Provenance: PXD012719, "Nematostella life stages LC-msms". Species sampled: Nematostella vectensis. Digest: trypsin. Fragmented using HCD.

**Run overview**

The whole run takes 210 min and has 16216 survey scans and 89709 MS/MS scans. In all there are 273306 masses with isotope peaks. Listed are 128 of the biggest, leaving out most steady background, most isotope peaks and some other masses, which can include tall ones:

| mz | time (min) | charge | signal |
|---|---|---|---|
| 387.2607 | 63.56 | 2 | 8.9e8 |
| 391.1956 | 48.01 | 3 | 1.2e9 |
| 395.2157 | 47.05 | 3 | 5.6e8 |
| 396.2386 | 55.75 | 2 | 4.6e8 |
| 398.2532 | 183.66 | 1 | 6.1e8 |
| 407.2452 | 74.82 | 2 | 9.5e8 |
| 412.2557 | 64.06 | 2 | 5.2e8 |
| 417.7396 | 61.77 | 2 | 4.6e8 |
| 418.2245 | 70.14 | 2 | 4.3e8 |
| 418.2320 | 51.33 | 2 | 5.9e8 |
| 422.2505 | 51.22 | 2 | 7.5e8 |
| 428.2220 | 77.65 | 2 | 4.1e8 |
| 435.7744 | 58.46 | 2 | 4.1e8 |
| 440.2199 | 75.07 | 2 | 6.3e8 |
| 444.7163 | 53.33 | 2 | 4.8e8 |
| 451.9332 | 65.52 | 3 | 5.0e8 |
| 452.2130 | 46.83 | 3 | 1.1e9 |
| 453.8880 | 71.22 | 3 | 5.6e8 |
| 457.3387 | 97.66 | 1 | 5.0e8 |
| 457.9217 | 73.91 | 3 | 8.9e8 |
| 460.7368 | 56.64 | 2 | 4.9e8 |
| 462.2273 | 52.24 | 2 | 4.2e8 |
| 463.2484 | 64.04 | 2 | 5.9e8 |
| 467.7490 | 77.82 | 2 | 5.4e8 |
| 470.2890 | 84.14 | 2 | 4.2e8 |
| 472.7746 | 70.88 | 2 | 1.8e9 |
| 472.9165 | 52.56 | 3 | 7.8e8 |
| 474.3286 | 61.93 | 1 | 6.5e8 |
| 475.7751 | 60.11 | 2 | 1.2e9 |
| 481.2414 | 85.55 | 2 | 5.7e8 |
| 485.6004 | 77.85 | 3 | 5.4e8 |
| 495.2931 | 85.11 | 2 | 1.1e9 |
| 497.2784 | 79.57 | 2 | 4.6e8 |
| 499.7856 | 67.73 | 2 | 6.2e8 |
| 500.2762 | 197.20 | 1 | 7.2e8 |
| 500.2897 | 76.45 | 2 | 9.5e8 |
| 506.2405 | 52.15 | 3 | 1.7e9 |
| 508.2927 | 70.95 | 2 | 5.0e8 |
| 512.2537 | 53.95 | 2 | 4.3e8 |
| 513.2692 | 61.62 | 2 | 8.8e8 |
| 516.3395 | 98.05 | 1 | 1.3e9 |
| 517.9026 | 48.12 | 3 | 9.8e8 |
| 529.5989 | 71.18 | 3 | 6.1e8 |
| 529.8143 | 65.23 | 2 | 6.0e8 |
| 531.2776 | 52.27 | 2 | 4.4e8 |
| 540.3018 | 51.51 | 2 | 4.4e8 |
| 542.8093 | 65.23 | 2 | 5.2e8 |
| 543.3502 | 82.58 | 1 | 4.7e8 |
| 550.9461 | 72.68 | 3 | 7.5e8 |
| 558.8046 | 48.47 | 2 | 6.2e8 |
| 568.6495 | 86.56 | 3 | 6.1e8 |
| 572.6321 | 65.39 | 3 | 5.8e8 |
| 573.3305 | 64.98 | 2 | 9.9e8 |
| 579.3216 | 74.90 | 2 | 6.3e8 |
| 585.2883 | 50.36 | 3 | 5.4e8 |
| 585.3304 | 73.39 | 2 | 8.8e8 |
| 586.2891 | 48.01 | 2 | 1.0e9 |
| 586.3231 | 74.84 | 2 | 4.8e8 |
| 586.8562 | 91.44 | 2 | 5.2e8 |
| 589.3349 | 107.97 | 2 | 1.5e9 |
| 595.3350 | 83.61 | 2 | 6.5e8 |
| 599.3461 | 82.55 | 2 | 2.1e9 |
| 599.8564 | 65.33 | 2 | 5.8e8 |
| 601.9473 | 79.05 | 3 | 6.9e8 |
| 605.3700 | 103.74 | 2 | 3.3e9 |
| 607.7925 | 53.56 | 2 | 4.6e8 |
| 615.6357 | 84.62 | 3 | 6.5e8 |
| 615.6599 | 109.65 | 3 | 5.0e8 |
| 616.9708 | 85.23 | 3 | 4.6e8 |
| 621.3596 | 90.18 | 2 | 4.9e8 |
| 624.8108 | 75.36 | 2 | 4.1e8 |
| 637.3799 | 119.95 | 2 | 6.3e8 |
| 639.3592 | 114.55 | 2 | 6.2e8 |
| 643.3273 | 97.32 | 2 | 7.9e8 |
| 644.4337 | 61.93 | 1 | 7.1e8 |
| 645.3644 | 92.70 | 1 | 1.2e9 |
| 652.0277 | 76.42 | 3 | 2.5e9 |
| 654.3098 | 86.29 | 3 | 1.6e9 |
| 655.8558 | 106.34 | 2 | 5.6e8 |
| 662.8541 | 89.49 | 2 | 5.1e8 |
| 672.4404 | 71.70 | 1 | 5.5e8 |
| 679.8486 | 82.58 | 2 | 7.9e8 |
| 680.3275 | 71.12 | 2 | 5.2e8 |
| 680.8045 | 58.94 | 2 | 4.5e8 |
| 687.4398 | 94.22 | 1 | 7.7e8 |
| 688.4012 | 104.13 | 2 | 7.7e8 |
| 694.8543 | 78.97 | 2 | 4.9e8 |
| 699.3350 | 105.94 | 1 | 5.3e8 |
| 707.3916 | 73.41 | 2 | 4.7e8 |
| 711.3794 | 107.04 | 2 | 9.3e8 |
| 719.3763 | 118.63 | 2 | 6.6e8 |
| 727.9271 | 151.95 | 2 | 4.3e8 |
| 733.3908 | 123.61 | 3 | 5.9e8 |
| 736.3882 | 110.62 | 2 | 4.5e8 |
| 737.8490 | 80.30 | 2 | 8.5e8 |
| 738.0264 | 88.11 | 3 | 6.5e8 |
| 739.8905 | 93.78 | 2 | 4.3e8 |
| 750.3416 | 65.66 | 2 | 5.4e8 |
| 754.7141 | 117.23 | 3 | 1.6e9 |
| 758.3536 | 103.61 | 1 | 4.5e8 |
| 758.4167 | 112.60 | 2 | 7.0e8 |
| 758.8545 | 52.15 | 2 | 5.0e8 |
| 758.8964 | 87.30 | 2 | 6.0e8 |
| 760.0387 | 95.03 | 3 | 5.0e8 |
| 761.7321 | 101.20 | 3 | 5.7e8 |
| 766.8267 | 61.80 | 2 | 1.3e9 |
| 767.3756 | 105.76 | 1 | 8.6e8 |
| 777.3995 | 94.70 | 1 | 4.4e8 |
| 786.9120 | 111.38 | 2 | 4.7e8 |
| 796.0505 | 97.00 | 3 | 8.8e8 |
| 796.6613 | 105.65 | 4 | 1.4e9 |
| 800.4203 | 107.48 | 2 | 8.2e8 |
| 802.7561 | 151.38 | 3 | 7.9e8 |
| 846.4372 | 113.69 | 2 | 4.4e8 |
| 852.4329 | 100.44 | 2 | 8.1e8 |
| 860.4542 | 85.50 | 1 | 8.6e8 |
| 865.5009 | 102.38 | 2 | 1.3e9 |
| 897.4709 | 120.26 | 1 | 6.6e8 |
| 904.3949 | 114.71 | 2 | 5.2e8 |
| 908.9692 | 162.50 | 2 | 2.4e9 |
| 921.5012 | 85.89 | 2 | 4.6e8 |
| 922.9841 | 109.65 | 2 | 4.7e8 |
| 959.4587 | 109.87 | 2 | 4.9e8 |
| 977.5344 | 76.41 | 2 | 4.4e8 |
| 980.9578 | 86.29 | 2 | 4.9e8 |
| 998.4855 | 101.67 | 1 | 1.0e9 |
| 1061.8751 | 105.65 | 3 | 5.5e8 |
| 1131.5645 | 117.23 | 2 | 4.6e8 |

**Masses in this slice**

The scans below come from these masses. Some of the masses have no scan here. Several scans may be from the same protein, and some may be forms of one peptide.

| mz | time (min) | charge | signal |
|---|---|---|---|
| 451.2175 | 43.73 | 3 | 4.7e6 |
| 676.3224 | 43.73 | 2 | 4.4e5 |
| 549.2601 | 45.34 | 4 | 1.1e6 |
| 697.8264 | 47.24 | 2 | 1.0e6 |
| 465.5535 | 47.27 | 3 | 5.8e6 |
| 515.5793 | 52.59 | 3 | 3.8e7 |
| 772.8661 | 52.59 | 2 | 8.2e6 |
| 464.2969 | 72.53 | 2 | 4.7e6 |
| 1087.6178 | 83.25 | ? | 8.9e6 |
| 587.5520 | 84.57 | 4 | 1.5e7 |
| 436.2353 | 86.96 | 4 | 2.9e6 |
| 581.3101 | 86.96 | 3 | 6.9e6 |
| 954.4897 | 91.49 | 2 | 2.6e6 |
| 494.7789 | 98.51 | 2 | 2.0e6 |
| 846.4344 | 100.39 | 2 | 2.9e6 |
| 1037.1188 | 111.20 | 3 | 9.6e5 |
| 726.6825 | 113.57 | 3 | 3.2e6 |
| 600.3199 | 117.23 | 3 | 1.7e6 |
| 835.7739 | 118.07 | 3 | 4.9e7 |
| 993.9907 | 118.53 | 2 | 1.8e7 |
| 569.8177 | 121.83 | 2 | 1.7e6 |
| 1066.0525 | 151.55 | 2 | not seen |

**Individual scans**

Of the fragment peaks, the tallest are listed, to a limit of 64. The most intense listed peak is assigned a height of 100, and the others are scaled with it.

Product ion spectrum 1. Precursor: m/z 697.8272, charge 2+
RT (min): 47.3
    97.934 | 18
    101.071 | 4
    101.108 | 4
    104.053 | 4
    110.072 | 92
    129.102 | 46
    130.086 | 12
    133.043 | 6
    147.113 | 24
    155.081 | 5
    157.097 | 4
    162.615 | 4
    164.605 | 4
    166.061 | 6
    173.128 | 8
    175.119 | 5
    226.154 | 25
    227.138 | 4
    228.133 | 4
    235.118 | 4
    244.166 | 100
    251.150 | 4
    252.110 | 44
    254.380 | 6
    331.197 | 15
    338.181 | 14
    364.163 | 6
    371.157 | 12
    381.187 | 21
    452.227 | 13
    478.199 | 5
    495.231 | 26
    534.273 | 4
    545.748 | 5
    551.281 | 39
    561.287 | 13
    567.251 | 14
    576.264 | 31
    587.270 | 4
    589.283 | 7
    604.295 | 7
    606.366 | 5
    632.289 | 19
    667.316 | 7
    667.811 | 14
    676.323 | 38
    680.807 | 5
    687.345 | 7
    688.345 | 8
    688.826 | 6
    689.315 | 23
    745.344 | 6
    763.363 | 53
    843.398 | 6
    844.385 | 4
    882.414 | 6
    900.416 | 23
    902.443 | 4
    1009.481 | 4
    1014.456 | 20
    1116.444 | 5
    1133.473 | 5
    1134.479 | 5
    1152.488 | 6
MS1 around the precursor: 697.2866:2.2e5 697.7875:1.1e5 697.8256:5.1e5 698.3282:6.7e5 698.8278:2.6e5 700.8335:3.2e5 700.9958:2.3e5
First choice: (carb)-SIHNHPDYGSPK
Confidence in the match: probable, 90%
Protein: Peptidase S1 domain-containing protein (NEMVEDRAFT_v1g109239, A7S8Y5)
Peaks accounted for: 147.113 -> y1 | 244.166 -> y2 | 331.197 -> y3 | 551.281 -> y5 | 763.363 -> y7 | 900.416 -> y8 | 1014.456 -> y9 | 576.264 -> y10++ | 381.187 -> b3 | 495.231 -> b4 | 632.289 -> b5 | 129.102 -> y1-H2O | 130.086 -> y1-NH3 | 226.154 -> y2-H2O | 227.138 -> y2-NH3 | 745.344 -> y7-H2O | 882.414 -> y8-H2O | 478.199 -> b4-NH3 | 1133.473 -> b10-H2O | 604.295 -> a5 | 688.826 -> precursor-H2O++ | 689.315 -> precursor-NH3++ | 235.118 -> internal-HP | 251.150 -> internal-IH | 252.110 -> internal-HN | 101.108 -> K immonium | 110.072 -> H immonium | 1134.479 -> b10-H2O iso1

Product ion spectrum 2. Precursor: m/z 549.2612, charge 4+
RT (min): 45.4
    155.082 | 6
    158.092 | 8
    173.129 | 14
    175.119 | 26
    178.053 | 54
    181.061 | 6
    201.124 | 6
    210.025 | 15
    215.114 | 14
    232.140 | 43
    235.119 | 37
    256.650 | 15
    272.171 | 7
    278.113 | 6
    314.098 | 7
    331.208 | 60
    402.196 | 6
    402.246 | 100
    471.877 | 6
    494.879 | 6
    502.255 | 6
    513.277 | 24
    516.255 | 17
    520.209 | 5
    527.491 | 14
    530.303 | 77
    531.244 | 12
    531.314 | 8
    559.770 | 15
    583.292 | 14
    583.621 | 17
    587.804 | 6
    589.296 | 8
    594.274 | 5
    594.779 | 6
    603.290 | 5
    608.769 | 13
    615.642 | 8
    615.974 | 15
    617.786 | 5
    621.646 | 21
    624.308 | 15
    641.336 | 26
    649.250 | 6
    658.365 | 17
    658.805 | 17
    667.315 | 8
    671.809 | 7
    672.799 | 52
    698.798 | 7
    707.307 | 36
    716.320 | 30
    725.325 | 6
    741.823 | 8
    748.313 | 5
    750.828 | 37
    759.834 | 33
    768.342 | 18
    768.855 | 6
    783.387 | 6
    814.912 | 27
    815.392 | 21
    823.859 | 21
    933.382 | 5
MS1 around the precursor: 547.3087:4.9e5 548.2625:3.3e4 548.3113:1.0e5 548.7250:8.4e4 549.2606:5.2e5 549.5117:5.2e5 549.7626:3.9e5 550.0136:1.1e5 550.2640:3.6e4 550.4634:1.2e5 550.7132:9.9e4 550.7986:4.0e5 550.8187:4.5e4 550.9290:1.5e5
First choice: ESDPHTQERPGQSSQQAVGR
Confidence in the match: secure, 99%
Protein: Calponin-homology (CH) domain-containing protein (NEMVEDRAFT_v1g239614, A7RNL3)
Peaks accounted for: 175.119 -> y1 | 232.140 -> y2 | 331.208 -> y3 | 402.246 -> y4 | 530.303 -> y5 | 658.365 -> y6 | 814.912 -> y15++ | 589.296 -> y16+++ | 621.646 -> y17+++ | 617.786 -> b11++ | 725.325 -> b13++ | 158.092 -> y1-NH3 | 215.114 -> y2-NH3 | 513.277 -> y5-NH3 | 641.336 -> y6-NH3 | 815.392 -> y8-NH3 | 314.098 -> b3-H2O | 649.250 -> b6-H2O | 608.769 -> b11-H2O++ | 672.799 -> b12-H2O++ | 716.320 -> b13-H2O++ | 759.834 -> b14-H2O++ | 823.859 -> b15-H2O++ | 155.082 -> internal-PG | 235.119 -> internal-PH

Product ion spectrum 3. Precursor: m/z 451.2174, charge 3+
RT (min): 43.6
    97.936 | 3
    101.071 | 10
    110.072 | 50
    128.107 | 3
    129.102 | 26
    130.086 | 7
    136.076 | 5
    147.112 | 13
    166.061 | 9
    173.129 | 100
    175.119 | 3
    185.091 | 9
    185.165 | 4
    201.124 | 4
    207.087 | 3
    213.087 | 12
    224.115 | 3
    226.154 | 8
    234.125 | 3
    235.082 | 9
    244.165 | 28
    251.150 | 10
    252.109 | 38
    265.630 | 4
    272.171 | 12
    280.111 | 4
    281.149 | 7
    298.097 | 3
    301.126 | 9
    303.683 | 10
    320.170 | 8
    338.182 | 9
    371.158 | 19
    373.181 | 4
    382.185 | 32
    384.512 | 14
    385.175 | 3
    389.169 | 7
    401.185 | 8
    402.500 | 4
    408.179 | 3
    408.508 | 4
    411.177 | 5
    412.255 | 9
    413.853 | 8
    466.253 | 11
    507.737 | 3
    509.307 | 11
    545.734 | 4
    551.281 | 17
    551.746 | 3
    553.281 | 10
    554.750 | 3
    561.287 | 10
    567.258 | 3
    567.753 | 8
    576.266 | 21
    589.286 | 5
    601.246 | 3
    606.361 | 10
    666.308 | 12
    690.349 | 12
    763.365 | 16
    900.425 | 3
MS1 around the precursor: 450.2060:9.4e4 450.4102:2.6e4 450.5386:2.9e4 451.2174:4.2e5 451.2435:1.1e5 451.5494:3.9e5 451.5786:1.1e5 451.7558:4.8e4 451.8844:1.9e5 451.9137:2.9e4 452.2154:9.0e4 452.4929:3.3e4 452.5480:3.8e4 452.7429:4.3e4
Against scan 1, this peptide measures about 43.01 Da lighter. Shared peaks include that scan's y1, y2, y5, y7, y8 and y10++. Moved by the same mass: scan 1's b3 to 338.182, b5 to 589.286.
First choice: SIHNHPDYGSPK
Confidence in the match: secure, 99%
Protein: Peptidase S1 domain-containing protein (NEMVEDRAFT_v1g109239, A7S8Y5)
Peaks accounted for: 147.112 -> y1 | 244.165 -> y2 | 551.281 -> y5 | 666.308 -> y6 | 763.365 -> y7 | 382.185 -> y7++ | 900.425 -> y8 | 507.737 -> y9++ | 576.266 -> y10++ | 384.512 -> y10+++ | 201.124 -> b2 | 338.182 -> b3 | 589.286 -> b5 | 401.185 -> b7++ | 554.750 -> b10++ | 129.102 -> y1-H2O | 130.086 -> y1-NH3 | 226.154 -> y2-H2O | 373.181 -> y7-H2O++ | 567.258 -> y10-H2O++ | 567.753 -> y10-NH3++ | 320.170 -> b3-H2O | 545.734 -> b10-H2O++ | 173.129 -> a2 | 561.287 -> a5 | 185.091 -> internal-SP | 213.087 -> internal-PD | 224.115 -> internal-HN-CO | 251.150 -> internal-IH | 252.109 -> internal-HN | 389.169 -> internal-HNH | 110.072 -> H immonium | 136.076 -> Y immonium

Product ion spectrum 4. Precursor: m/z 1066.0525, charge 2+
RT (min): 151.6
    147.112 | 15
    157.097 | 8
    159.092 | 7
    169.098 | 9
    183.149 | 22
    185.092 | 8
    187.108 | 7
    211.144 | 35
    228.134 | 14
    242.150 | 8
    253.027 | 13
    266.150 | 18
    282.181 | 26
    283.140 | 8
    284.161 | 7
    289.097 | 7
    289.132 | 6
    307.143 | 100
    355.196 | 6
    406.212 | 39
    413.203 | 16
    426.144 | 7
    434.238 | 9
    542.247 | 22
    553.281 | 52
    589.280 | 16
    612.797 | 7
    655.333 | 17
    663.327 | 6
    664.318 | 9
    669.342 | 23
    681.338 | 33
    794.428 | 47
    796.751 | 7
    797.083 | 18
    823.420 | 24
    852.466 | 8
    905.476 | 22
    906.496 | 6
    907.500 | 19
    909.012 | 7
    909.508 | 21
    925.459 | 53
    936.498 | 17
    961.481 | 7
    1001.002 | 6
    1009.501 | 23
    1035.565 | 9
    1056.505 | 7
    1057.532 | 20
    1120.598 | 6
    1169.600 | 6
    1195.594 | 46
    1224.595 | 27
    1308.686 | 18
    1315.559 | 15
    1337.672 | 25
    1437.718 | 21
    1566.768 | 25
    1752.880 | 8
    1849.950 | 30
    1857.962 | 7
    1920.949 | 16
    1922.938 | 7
First choice: IPAPSVEEIC(cam)QILQFVC(cam)K
Confidence in the match: secure, 99%
Protein: Replication factor C subunit 3 (NEMVEDRAFT_v1g166966, A7S695)
Peaks accounted for: 147.112 -> y1 | 307.143 -> y2 | 406.212 -> y3 | 553.281 -> y4 | 681.338 -> y5 | 794.428 -> y6 | 907.500 -> y7 | 1035.565 -> y8 | 1195.594 -> y9 | 1308.686 -> y10 | 1437.718 -> y11 | 1566.768 -> y12 | 1752.880 -> y14 | 925.459 -> y15++ | 1920.949 -> y16 | 1009.501 -> y17++ | 211.144 -> b2 | 282.181 -> b3 | 823.420 -> b8 | 936.498 -> b9 | 1224.595 -> b11 | 1337.672 -> b12 | 289.132 -> y2-H2O | 664.318 -> y5-NH3 | 1001.002 -> y17-NH3++ | 183.149 -> a2 | 1057.532 -> precursor-NH3++ | 157.097 -> internal-PS-CO | 169.098 -> internal-PA | 185.092 -> internal-PS | 187.108 -> internal-SV | 242.150 -> internal-QI | 266.150 -> internal-PAP | 284.161 -> internal-PSV | 289.097 -> internal-C(cam)Q | 355.196 -> internal-APSV | 413.203 -> internal-PSVE | 542.247 -> internal-PSVEE | 655.333 -> internal-PSVEEI

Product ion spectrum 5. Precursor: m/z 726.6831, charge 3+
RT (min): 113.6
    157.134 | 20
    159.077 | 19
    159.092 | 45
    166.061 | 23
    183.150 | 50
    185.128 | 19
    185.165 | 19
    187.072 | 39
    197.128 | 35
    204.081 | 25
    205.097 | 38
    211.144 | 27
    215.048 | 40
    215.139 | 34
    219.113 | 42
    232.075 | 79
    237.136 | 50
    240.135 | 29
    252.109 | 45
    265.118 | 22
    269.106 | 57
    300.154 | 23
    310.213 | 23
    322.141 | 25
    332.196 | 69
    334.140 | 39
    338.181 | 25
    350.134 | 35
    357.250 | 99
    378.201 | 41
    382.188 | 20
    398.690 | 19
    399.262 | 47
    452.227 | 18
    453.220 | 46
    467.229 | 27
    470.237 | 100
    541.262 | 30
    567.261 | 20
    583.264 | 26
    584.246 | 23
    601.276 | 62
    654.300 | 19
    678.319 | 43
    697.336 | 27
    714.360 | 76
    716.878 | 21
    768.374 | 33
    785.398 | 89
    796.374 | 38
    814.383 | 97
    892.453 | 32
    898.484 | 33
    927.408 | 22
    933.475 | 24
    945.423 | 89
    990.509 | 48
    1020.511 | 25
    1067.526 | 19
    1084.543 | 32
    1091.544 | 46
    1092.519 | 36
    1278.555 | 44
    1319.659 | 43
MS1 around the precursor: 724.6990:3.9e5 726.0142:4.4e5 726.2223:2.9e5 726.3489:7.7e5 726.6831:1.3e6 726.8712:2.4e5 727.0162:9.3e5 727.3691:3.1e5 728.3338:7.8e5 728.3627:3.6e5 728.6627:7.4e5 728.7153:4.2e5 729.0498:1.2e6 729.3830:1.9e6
First choice: AC(cam)VDNWLDLAQTLHYGSSK
Confidence in the match: secure, 99%
Protein: AIMP2 thioredoxin-like domain-containing protein (NEMVEDRAFT_v1g240787, A7RUH6)
Peaks accounted for: 378.201 -> y4 | 541.262 -> y5 | 678.319 -> y6 | 892.453 -> y8 | 1020.511 -> y9 | 1091.544 -> y10 | 1319.659 -> y12 | 716.878 -> y13++ | 232.075 -> b2 | 204.081 -> a2 | 159.092 -> W immonium

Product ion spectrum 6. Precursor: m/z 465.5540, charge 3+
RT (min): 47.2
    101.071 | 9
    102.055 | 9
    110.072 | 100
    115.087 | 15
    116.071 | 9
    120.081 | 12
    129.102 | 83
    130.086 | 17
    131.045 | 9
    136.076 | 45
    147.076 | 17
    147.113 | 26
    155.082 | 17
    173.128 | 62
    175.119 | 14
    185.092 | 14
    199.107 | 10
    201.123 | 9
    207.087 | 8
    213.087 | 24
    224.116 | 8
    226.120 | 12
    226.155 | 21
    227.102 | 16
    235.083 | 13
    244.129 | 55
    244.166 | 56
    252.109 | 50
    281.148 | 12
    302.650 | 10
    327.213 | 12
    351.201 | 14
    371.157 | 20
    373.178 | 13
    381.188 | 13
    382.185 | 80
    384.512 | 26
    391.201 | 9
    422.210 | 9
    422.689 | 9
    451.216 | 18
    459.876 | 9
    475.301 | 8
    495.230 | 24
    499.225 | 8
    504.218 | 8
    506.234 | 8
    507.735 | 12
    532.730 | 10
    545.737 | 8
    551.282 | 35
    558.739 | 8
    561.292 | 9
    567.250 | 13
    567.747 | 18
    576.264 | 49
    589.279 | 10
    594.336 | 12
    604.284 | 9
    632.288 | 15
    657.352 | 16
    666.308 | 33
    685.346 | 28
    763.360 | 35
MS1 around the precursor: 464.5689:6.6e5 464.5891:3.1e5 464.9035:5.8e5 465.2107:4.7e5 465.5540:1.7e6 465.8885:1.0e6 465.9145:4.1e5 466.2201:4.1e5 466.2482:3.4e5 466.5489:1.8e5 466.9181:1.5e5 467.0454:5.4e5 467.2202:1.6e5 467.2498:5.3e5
Same neutral mass as scan 1, in a different charge state and at about the same time. Shared peaks include scan 1's b3, b4, b5, y1, y2, y5, y7 and y10++.
First choice: (carb)-SIHNHPDYGSPK
Confidence in the match: probable, 90%
Protein: Peptidase S1 domain-containing protein (NEMVEDRAFT_v1g109239, A7S8Y5)
Peaks accounted for: 147.113 -> y1 | 244.166 -> y2 | 551.282 -> y5 | 666.308 -> y6 | 763.360 -> y7 | 382.185 -> y7++ | 507.735 -> y9++ | 576.264 -> y10++ | 384.512 -> y10+++ | 131.045 -> b1 | 244.129 -> b2 | 381.188 -> b3 | 495.230 -> b4 | 632.288 -> b5 | 422.689 -> b7++ | 504.218 -> b8++ | 532.730 -> b9++ | 129.102 -> y1-H2O | 130.086 -> y1-NH3 | 226.155 -> y2-H2O | 373.178 -> y7-H2O++ | 499.225 -> y9-NH3++ | 567.747 -> y10-NH3++ | 226.120 -> b2-H2O | 459.876 -> precursor-NH3+++ | 185.092 -> internal-SP | 213.087 -> internal-PD | 224.116 -> internal-HN-CO | 252.109 -> internal-HN | 110.072 -> H immonium | 136.076 -> Y immonium

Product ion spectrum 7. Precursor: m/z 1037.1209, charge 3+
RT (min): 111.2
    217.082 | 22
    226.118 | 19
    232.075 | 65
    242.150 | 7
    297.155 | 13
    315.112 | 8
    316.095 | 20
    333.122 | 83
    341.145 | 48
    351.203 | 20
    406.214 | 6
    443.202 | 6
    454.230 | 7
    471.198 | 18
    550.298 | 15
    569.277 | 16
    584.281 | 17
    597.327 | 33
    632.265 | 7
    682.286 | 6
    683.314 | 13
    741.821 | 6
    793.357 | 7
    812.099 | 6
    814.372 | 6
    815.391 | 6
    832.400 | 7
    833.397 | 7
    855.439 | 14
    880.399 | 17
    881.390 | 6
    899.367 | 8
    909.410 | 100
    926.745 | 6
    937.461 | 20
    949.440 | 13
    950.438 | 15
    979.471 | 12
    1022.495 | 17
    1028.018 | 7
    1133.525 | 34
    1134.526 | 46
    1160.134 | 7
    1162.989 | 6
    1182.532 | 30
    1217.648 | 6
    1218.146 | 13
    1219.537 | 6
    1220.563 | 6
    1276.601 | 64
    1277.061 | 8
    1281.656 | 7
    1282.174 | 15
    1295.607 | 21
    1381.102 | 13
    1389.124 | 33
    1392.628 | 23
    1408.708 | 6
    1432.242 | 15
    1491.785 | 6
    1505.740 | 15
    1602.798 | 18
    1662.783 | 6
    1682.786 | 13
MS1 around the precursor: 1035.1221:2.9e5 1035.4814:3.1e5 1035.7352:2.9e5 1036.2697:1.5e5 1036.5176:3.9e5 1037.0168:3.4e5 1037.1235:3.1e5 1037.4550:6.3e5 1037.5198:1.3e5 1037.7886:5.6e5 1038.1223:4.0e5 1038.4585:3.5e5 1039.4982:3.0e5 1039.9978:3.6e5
First choice: C(cam)ATPQDLMNMQHC(cam)NLLC(cam)LPENYQMK
Confidence in the match: probable, 90%
Protein: N-terminal amino-acid N(alpha)-acetyltransferase NatA (NEMVEDRAFT_v1g230324, A7SJ87)
Peaks accounted for: 406.214 -> y3 | 569.277 -> y4 | 683.314 -> y5 | 909.410 -> y7 | 1022.495 -> y8 | 1182.532 -> y9 | 1295.607 -> y10 | 1408.708 -> y11 | 1682.786 -> y13 | 1389.124 -> y22++ | 232.075 -> b2 | 333.122 -> b3 | 1505.740 -> y12-NH3 | 315.112 -> b3-H2O | 899.367 -> b8-H2O | 341.145 -> internal-PQD | 454.230 -> internal-PQDL | 632.265 -> internal-PENYQ

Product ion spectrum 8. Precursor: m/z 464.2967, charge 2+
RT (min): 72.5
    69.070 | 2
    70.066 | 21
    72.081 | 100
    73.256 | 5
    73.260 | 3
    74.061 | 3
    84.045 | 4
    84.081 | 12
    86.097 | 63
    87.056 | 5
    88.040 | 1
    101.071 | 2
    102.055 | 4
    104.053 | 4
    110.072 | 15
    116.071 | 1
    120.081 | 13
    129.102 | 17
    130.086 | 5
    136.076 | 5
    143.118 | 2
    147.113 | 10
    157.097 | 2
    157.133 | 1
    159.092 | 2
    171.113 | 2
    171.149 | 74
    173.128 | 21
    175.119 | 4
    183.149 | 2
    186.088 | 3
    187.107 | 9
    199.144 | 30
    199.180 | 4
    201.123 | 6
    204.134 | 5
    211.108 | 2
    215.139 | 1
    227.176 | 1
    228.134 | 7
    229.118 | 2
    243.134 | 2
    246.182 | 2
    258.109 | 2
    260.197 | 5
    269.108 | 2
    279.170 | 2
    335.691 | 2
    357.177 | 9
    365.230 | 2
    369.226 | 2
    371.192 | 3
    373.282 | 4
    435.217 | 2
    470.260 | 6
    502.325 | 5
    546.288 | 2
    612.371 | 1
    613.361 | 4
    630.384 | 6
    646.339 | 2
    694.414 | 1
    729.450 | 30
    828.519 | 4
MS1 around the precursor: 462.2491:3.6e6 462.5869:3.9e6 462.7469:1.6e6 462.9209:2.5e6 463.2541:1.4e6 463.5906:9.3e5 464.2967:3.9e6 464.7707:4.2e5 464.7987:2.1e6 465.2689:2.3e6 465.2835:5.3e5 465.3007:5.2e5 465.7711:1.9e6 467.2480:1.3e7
First choice: VVVQELLK
Confidence in the match: secure, 99%
Protein: Replication factor C subunit 3 (NEMVEDRAFT_v1g166966, A7S695)
Peaks accounted for: 147.113 -> y1 | 260.197 -> y2 | 373.282 -> y3 | 502.325 -> y4 | 630.384 -> y5 | 729.450 -> y6 | 365.230 -> y6++ | 828.519 -> y7 | 199.144 -> b2 | 129.102 -> y1-H2O | 130.086 -> y1-NH3 | 612.371 -> y5-H2O | 613.361 -> y5-NH3 | 171.149 -> a2 | 199.180 -> internal-LL-CO | 215.139 -> internal-EL-CO | 227.176 -> internal-LL | 228.134 -> internal-VQ | 243.134 -> internal-EL | 258.109 -> internal-QE | 357.177 -> internal-VQE | 371.192 -> internal-QEL | 470.260 -> internal-VQEL | 72.081 -> V immonium | 84.045 -> E-H2O immonium | 84.081 -> K-NH3 immonium | 86.097 -> L/I immonium | 101.071 -> Q immonium | 102.055 -> E immonium

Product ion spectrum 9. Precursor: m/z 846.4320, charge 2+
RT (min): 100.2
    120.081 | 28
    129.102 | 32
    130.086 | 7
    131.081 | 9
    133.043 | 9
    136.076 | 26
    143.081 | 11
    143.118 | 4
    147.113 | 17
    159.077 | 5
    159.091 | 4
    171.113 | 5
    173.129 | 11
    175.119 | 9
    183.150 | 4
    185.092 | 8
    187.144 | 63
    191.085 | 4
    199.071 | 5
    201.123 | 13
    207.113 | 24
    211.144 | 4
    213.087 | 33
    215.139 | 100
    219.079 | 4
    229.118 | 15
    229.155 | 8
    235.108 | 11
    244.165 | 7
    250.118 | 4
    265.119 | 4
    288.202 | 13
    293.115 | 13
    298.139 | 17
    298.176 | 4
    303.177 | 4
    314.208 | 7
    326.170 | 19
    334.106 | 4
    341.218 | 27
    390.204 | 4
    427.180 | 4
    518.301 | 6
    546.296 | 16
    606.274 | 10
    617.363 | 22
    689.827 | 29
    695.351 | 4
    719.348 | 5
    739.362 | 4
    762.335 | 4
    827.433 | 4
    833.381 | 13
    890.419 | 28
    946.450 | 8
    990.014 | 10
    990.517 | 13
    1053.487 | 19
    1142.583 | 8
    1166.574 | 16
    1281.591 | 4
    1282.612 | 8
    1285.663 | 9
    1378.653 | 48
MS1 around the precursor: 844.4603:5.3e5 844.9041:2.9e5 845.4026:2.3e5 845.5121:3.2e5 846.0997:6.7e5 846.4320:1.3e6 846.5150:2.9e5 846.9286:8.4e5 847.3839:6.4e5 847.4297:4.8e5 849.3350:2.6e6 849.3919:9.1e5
First choice: TLVPDLYGNLTNEDK
Confidence in the match: secure, 99%
Protein: AIMP2 thioredoxin-like domain-containing protein (NEMVEDRAFT_v1g240787, A7RUH6)
Peaks accounted for: 147.113 -> y1 | 606.274 -> y5 | 719.348 -> y6 | 890.419 -> y8 | 1053.487 -> y9 | 1166.574 -> y10 | 1281.591 -> y11 | 1378.653 -> y12 | 689.827 -> y12++ | 739.362 -> y13++ | 215.139 -> b2 | 314.208 -> b3 | 129.102 -> y1-H2O | 130.086 -> y1-NH3 | 187.144 -> a2 | 185.092 -> internal-PD-CO | 201.123 -> internal-DL-CO | 213.087 -> internal-PD | 229.118 -> internal-DL | 326.170 -> internal-PDL | 136.076 -> Y immonium

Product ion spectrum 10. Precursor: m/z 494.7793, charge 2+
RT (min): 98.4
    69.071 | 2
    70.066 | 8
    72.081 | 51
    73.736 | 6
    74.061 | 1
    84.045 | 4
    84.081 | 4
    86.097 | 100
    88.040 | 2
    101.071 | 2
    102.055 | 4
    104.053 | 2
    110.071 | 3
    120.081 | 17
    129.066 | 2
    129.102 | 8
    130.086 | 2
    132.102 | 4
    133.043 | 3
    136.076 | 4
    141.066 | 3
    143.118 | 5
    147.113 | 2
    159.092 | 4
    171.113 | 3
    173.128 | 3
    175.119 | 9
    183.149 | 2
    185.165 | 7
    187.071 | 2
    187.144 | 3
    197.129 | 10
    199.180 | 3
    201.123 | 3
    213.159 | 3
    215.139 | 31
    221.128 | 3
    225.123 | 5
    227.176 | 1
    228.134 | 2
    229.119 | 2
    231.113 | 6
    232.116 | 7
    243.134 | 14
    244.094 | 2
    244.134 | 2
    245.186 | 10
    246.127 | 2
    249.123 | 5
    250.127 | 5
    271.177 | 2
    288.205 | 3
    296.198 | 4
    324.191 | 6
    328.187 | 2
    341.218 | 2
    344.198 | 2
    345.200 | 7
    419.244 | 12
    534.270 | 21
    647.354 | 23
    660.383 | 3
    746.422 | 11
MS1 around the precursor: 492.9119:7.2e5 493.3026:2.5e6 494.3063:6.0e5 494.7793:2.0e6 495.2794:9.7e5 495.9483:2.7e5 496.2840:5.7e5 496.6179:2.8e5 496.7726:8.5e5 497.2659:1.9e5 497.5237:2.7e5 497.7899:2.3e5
First choice: ELVLDMIR
Confidence in the match: secure, 99%
Protein: Protein TBATA (NEMVEDRAFT_v1g239824, A7RPP9)
Peaks accounted for: 175.119 -> y1 | 288.205 -> y2 | 419.244 -> y3 | 534.270 -> y4 | 647.354 -> y5 | 746.422 -> y6 | 243.134 -> b2 | 271.177 -> y2-NH3 | 225.123 -> b2-H2O | 324.191 -> b3-H2O | 102.055 -> a1 | 215.139 -> a2 | 185.165 -> internal-LV-CO | 201.123 -> internal-LD-CO | 213.159 -> internal-LV | 229.119 -> internal-LD | 328.187 -> internal-VLD | 72.081 -> V immonium | 84.045 -> E-H2O immonium | 86.097 -> L/I immonium | 88.040 -> D immonium | 104.053 -> M immonium

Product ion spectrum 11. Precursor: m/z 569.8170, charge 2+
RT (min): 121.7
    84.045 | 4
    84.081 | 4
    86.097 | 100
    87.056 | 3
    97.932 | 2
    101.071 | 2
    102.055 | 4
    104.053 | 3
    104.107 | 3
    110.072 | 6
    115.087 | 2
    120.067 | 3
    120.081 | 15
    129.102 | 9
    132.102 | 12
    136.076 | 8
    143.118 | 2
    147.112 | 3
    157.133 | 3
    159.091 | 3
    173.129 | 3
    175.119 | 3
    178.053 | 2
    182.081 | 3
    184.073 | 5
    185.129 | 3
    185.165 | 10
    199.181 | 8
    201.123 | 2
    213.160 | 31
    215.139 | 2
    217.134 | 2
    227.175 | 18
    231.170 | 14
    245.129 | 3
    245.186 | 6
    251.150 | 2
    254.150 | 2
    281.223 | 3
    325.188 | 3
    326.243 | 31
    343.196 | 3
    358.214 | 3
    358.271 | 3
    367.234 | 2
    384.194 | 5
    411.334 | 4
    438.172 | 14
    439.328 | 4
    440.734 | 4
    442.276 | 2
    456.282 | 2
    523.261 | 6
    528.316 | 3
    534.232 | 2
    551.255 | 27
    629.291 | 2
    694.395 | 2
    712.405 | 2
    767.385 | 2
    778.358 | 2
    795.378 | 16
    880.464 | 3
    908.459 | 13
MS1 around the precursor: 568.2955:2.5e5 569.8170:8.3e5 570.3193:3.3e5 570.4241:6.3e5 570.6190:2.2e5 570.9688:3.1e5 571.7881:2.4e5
First choice: NDAHLPFLVL
Confidence in the match: secure, 98%
Protein: AIMP2 thioredoxin-like domain-containing protein (NEMVEDRAFT_v1g240787, A7RUH6)
Peaks accounted for: 132.102 -> y1 | 231.170 -> y2 | 438.172 -> b4 | 551.255 -> b5 | 795.378 -> b7 | 908.459 -> b8 | 213.160 -> y2-H2O | 326.243 -> y3-H2O | 534.232 -> b5-NH3 | 87.056 -> a1 | 523.261 -> a5 | 767.385 -> a7 | 880.464 -> a8 | 217.134 -> internal-PF-CO | 245.129 -> internal-PF | 251.150 -> internal-HL | 358.214 -> internal-LPF | 86.097 -> L/I immonium | 110.072 -> H immonium | 120.081 -> F immonium

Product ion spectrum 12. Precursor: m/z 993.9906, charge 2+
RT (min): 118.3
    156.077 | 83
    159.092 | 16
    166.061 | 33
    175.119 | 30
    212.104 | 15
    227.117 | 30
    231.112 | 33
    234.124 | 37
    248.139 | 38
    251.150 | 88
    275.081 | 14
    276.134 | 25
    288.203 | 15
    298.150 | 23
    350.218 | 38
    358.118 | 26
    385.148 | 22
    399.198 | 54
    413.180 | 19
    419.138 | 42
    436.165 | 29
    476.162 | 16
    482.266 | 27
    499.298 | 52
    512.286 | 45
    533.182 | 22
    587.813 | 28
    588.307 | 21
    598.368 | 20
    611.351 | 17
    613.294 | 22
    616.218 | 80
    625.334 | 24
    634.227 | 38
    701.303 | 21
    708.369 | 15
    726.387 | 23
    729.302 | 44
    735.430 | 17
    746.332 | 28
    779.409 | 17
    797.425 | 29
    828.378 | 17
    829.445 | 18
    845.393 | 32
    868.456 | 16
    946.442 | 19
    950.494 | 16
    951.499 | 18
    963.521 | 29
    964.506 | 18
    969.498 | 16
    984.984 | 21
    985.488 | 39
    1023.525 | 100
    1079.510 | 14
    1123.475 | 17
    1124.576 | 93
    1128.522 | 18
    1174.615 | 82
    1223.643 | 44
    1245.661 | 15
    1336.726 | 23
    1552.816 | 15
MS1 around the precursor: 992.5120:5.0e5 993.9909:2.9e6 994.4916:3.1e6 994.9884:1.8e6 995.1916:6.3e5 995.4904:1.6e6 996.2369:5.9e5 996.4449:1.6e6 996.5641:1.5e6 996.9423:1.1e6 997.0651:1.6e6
First choice: QFC(cam)GGTLVTPEWVITAAH
Confidence in the match: secure, 99%
Protein: Peptidase S1 domain-containing protein (NEMVEDRAFT_v1g109239, A7S8Y5)
Peaks accounted for: 156.077 -> y1 | 227.117 -> y2 | 298.150 -> y3 | 399.198 -> y4 | 512.286 -> y5 | 611.351 -> y6 | 797.425 -> y7 | 1023.525 -> y9 | 1124.576 -> y10 | 1223.643 -> y11 | 1336.726 -> y12 | 276.134 -> b2 | 436.165 -> b3 | 419.138 -> b3-NH3 | 476.162 -> b4-NH3 | 533.182 -> b5-NH3 | 634.227 -> b6-NH3 | 746.332 -> b7-H2O | 845.393 -> b8-H2O | 946.442 -> b9-H2O | 248.139 -> a2 | 984.984 -> precursor-H2O++ | 275.081 -> internal-C(cam)GG | 413.180 -> internal-PEW | 625.334 -> internal-PEWVI | 726.387 -> internal-PEWVIT | 159.092 -> W immonium | 985.488 -> precursor-H2O++ iso1

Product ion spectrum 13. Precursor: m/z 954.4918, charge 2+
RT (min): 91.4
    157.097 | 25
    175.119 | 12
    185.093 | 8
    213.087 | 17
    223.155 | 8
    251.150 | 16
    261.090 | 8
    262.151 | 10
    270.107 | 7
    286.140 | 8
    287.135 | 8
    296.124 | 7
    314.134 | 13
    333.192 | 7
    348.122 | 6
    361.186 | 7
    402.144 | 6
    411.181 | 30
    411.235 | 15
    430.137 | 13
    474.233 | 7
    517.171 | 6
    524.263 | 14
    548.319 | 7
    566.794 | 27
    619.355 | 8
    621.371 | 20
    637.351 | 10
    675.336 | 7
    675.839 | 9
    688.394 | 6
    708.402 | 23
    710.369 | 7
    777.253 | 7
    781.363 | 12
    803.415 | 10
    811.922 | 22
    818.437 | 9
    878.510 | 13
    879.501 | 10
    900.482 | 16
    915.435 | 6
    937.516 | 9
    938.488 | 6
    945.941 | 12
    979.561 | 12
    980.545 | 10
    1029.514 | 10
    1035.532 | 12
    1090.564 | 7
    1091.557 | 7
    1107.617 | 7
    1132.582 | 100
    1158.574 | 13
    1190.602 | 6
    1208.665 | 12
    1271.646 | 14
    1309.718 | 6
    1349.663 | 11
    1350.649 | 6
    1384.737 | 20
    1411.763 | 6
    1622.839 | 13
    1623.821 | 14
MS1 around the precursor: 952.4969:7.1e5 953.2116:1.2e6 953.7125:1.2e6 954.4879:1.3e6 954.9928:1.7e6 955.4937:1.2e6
First choice: LC(cam)HILLEEPDLETAVR
Confidence in the match: probable, 90%
Protein: Intraflagellar transport protein 140 homolog (NEMVEDRAFT_v1g122551, A7SLF0)
Peaks accounted for: 175.119 -> y1 | 688.394 -> y6 | 803.415 -> y7 | 900.482 -> y8 | 1029.514 -> y9 | 1158.574 -> y10 | 1271.646 -> y11 | 1384.737 -> y12 | 411.181 -> b3 | 524.263 -> b4 | 637.351 -> b5

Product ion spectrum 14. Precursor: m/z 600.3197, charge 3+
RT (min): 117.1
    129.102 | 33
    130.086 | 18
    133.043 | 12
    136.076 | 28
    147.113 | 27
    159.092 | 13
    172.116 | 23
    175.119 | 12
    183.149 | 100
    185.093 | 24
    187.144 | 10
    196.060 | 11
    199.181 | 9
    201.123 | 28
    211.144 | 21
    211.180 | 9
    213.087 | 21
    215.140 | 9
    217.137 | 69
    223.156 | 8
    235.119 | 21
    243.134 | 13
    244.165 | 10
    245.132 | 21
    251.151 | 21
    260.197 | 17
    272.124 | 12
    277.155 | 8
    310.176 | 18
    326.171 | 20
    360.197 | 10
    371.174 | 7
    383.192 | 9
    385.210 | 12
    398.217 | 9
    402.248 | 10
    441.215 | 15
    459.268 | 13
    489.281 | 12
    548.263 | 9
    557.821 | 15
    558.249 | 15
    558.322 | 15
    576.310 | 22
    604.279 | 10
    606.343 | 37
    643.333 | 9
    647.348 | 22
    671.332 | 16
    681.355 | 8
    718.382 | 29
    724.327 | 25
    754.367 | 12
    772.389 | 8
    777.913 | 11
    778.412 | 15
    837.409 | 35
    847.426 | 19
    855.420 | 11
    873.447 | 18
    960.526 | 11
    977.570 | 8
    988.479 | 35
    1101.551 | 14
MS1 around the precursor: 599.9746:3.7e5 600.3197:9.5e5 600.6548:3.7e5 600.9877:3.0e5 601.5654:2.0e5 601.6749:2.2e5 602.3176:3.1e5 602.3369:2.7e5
First choice: MLLDDPHQLEAYILK
Confidence in the match: secure, 99%
Protein: Intraflagellar transport protein 140 homolog (NEMVEDRAFT_v1g122551, A7SLF0)
Peaks accounted for: 147.113 -> y1 | 260.197 -> y2 | 187.144 -> y3++ | 977.570 -> y8 | 557.821 -> y9++ | 606.343 -> y10++ | 777.913 -> y13++ | 245.132 -> b2 | 129.102 -> y1-H2O | 130.086 -> y1-NH3 | 217.137 -> a2 | 136.076 -> Y immonium | 558.322 -> y9++ iso1 | 778.412 -> y13++ iso1

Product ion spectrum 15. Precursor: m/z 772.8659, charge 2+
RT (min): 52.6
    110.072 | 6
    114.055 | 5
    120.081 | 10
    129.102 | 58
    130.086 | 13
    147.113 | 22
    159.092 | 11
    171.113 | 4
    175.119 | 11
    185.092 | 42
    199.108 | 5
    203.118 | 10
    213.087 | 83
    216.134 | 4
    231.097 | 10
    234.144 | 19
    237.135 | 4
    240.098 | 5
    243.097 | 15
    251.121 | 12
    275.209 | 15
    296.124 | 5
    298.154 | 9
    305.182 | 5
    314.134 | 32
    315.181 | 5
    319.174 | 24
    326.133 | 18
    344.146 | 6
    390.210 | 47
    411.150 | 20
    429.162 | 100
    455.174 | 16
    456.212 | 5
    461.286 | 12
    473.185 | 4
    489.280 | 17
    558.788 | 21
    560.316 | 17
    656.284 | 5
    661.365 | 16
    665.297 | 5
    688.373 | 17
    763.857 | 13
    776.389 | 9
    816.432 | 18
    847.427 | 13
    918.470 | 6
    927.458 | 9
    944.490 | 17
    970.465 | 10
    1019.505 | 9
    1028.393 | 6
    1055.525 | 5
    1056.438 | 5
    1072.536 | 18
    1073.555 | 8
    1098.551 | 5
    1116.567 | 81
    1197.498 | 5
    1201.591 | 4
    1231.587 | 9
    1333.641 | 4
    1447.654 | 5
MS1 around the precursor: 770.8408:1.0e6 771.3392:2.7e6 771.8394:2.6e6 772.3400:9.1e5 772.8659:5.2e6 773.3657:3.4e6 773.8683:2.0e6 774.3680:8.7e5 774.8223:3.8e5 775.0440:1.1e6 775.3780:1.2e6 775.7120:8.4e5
First choice: PDTDPTAADAEWKK
Confidence in the match: secure, 99%
Protein: Calponin-homology (CH) domain-containing protein (NEMVEDRAFT_v1g239614, A7RNL3)
Peaks accounted for: 147.113 -> y1 | 275.209 -> y2 | 461.286 -> y3 | 661.365 -> y5 | 776.389 -> y6 | 847.427 -> y7 | 918.470 -> y8 | 1019.505 -> y9 | 1116.567 -> y10 | 558.788 -> y10++ | 1231.587 -> y11 | 1447.654 -> y13 | 213.087 -> b2 | 314.134 -> b3 | 429.162 -> b4 | 129.102 -> y1-H2O | 130.086 -> y1-NH3 | 1098.551 -> y10-H2O | 296.124 -> b3-H2O | 411.150 -> b4-H2O | 185.092 -> a2 | 763.857 -> precursor-H2O++ | 171.113 -> internal-PT-CO | 199.108 -> internal-PT | 315.181 -> internal-WK | 159.092 -> W immonium

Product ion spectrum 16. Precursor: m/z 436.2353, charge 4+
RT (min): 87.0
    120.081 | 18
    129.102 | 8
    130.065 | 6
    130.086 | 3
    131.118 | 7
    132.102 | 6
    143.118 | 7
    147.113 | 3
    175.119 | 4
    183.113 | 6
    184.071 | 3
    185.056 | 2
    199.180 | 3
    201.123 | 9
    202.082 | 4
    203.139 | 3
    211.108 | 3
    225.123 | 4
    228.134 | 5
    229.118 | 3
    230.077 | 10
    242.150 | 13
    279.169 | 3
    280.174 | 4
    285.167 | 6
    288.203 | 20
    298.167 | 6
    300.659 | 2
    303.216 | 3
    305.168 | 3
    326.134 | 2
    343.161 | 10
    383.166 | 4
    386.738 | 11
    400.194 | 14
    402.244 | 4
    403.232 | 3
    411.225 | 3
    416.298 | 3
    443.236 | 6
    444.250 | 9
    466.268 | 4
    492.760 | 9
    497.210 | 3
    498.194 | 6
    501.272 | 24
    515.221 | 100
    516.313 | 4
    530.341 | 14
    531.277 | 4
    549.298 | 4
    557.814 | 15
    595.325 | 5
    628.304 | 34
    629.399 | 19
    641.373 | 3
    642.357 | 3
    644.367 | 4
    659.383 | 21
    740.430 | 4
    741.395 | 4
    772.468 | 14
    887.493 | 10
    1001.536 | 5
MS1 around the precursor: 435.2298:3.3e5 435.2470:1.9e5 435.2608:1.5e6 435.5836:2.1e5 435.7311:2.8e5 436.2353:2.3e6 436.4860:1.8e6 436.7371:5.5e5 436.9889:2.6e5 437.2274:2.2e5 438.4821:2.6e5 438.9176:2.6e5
First choice: RQDDILNDLENLRK
Confidence in the match: secure, 99%
Protein: AIMP2 thioredoxin-like domain-containing protein (NEMVEDRAFT_v1g240787, A7RUH6)
Peaks accounted for: 147.113 -> y1 | 303.216 -> y2 | 416.298 -> y3 | 530.341 -> y4 | 659.383 -> y5 | 772.468 -> y6 | 386.738 -> y6++ | 887.493 -> y7 | 444.250 -> y7++ | 1001.536 -> y8 | 501.272 -> y8++ | 557.814 -> y9++ | 285.167 -> b2 | 400.194 -> b3 | 515.221 -> b4 | 628.304 -> b5 | 741.395 -> b6 | 129.102 -> y1-H2O | 130.086 -> y1-NH3 | 641.373 -> y5-H2O | 642.357 -> y5-NH3 | 492.760 -> y8-NH3++ | 549.298 -> y9-NH3++ | 383.166 -> b3-NH3 | 497.210 -> b4-H2O | 498.194 -> b4-NH3 | 201.123 -> internal-DI-CO | 202.082 -> internal-ND-CO | 228.134 -> internal-LN | 229.118 -> internal-DI | 230.077 -> internal-ND | 343.161 -> internal-LND

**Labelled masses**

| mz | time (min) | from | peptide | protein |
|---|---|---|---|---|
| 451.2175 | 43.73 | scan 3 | SIHNHPDYGSPK | Peptidase S1 domain-containing protein (A7S8Y5) |
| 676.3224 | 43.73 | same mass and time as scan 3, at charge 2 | SIHNHPDYGSPK | Peptidase S1 domain-containing protein (A7S8Y5) |
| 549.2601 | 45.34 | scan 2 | ESDPHTQERPGQSSQQAVGR | Calponin-homology (CH) domain-containing protein (A7RNL3) |
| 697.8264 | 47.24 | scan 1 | (carb)-SIHNHPDYGSPK | Peptidase S1 domain-containing protein (A7S8Y5) |
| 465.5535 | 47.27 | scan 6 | (carb)-SIHNHPDYGSPK | Peptidase S1 domain-containing protein (A7S8Y5) |
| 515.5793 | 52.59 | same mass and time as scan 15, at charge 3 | PDTDPTAADAEWKK | Calponin-homology (CH) domain-containing protein (A7RNL3) |
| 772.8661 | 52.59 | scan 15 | PDTDPTAADAEWKK | Calponin-homology (CH) domain-containing protein (A7RNL3) |
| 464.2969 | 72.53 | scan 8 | VVVQELLK | Replication factor C subunit 3 (A7S695) |
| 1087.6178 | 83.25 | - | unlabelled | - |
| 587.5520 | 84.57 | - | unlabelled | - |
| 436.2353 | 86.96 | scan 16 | RQDDILNDLENLRK | AIMP2 thioredoxin-like domain-containing protein (A7RUH6) |
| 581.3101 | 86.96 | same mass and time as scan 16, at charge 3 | RQDDILNDLENLRK | AIMP2 thioredoxin-like domain-containing protein (A7RUH6) |
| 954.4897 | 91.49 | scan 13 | LC(cam)HILLEEPDLETAVR | Intraflagellar transport protein 140 homolog (A7SLF0) |
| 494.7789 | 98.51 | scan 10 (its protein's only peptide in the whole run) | ELVLDMIR | Protein TBATA (A7RPP9) (rests on one peptide) |
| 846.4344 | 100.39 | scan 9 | TLVPDLYGNLTNEDK | AIMP2 thioredoxin-like domain-containing protein (A7RUH6) |
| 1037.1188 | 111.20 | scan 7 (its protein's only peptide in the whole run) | C(cam)ATPQDLMNMQHC(cam)NLLC(cam)LPENYQMK | N-terminal amino-acid N(alpha)-acetyltransferase NatA (A7SJ87) (rests on one peptide) |
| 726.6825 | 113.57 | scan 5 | AC(cam)VDNWLDLAQTLHYGSSK | AIMP2 thioredoxin-like domain-containing protein (A7RUH6) |
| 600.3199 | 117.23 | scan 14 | MLLDDPHQLEAYILK | Intraflagellar transport protein 140 homolog (A7SLF0) |
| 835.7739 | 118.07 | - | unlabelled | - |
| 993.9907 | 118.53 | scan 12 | QFC(cam)GGTLVTPEWVITAAH | Peptidase S1 domain-containing protein (A7S8Y5) |
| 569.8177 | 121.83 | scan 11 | NDAHLPFLVL | AIMP2 thioredoxin-like domain-containing protein (A7RUH6) |
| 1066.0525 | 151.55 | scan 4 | IPAPSVEEIC(cam)QILQFVC(cam)K | Replication factor C subunit 3 (A7S695) |

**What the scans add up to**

- Scans 1, 3, 6 and 12: 2 peptides of Peptidase S1 domain-containing protein (NEMVEDRAFT_v1g109239, A7S8Y5). These scans cover residues 28-45 and 79-90 of its 240 residues.
- Scans 2 and 15: 2 peptides of Calponin-homology (CH) domain-containing protein (NEMVEDRAFT_v1g239614, A7RNL3). These scans cover residues 39-58 and 352-365 of its 3367 residues.
- Scans 4 and 8: 2 peptides of Replication factor C subunit 3 (NEMVEDRAFT_v1g166966, A7S695). These scans cover residues 106-113 and 184-201 of its 355 residues.
- Scans 5, 9, 11 and 16: 4 peptides of AIMP2 thioredoxin-like domain-containing protein (NEMVEDRAFT_v1g240787, A7RUH6). These scans cover residues 59-72, 165-174 and 194-227 of its 282 residues.
- Scans 13 and 14: 2 peptides of Intraflagellar transport protein 140 homolog (NEMVEDRAFT_v1g122551, A7SLF0). These scans cover residues 724-738 and 1141-1156 of its 1188 residues.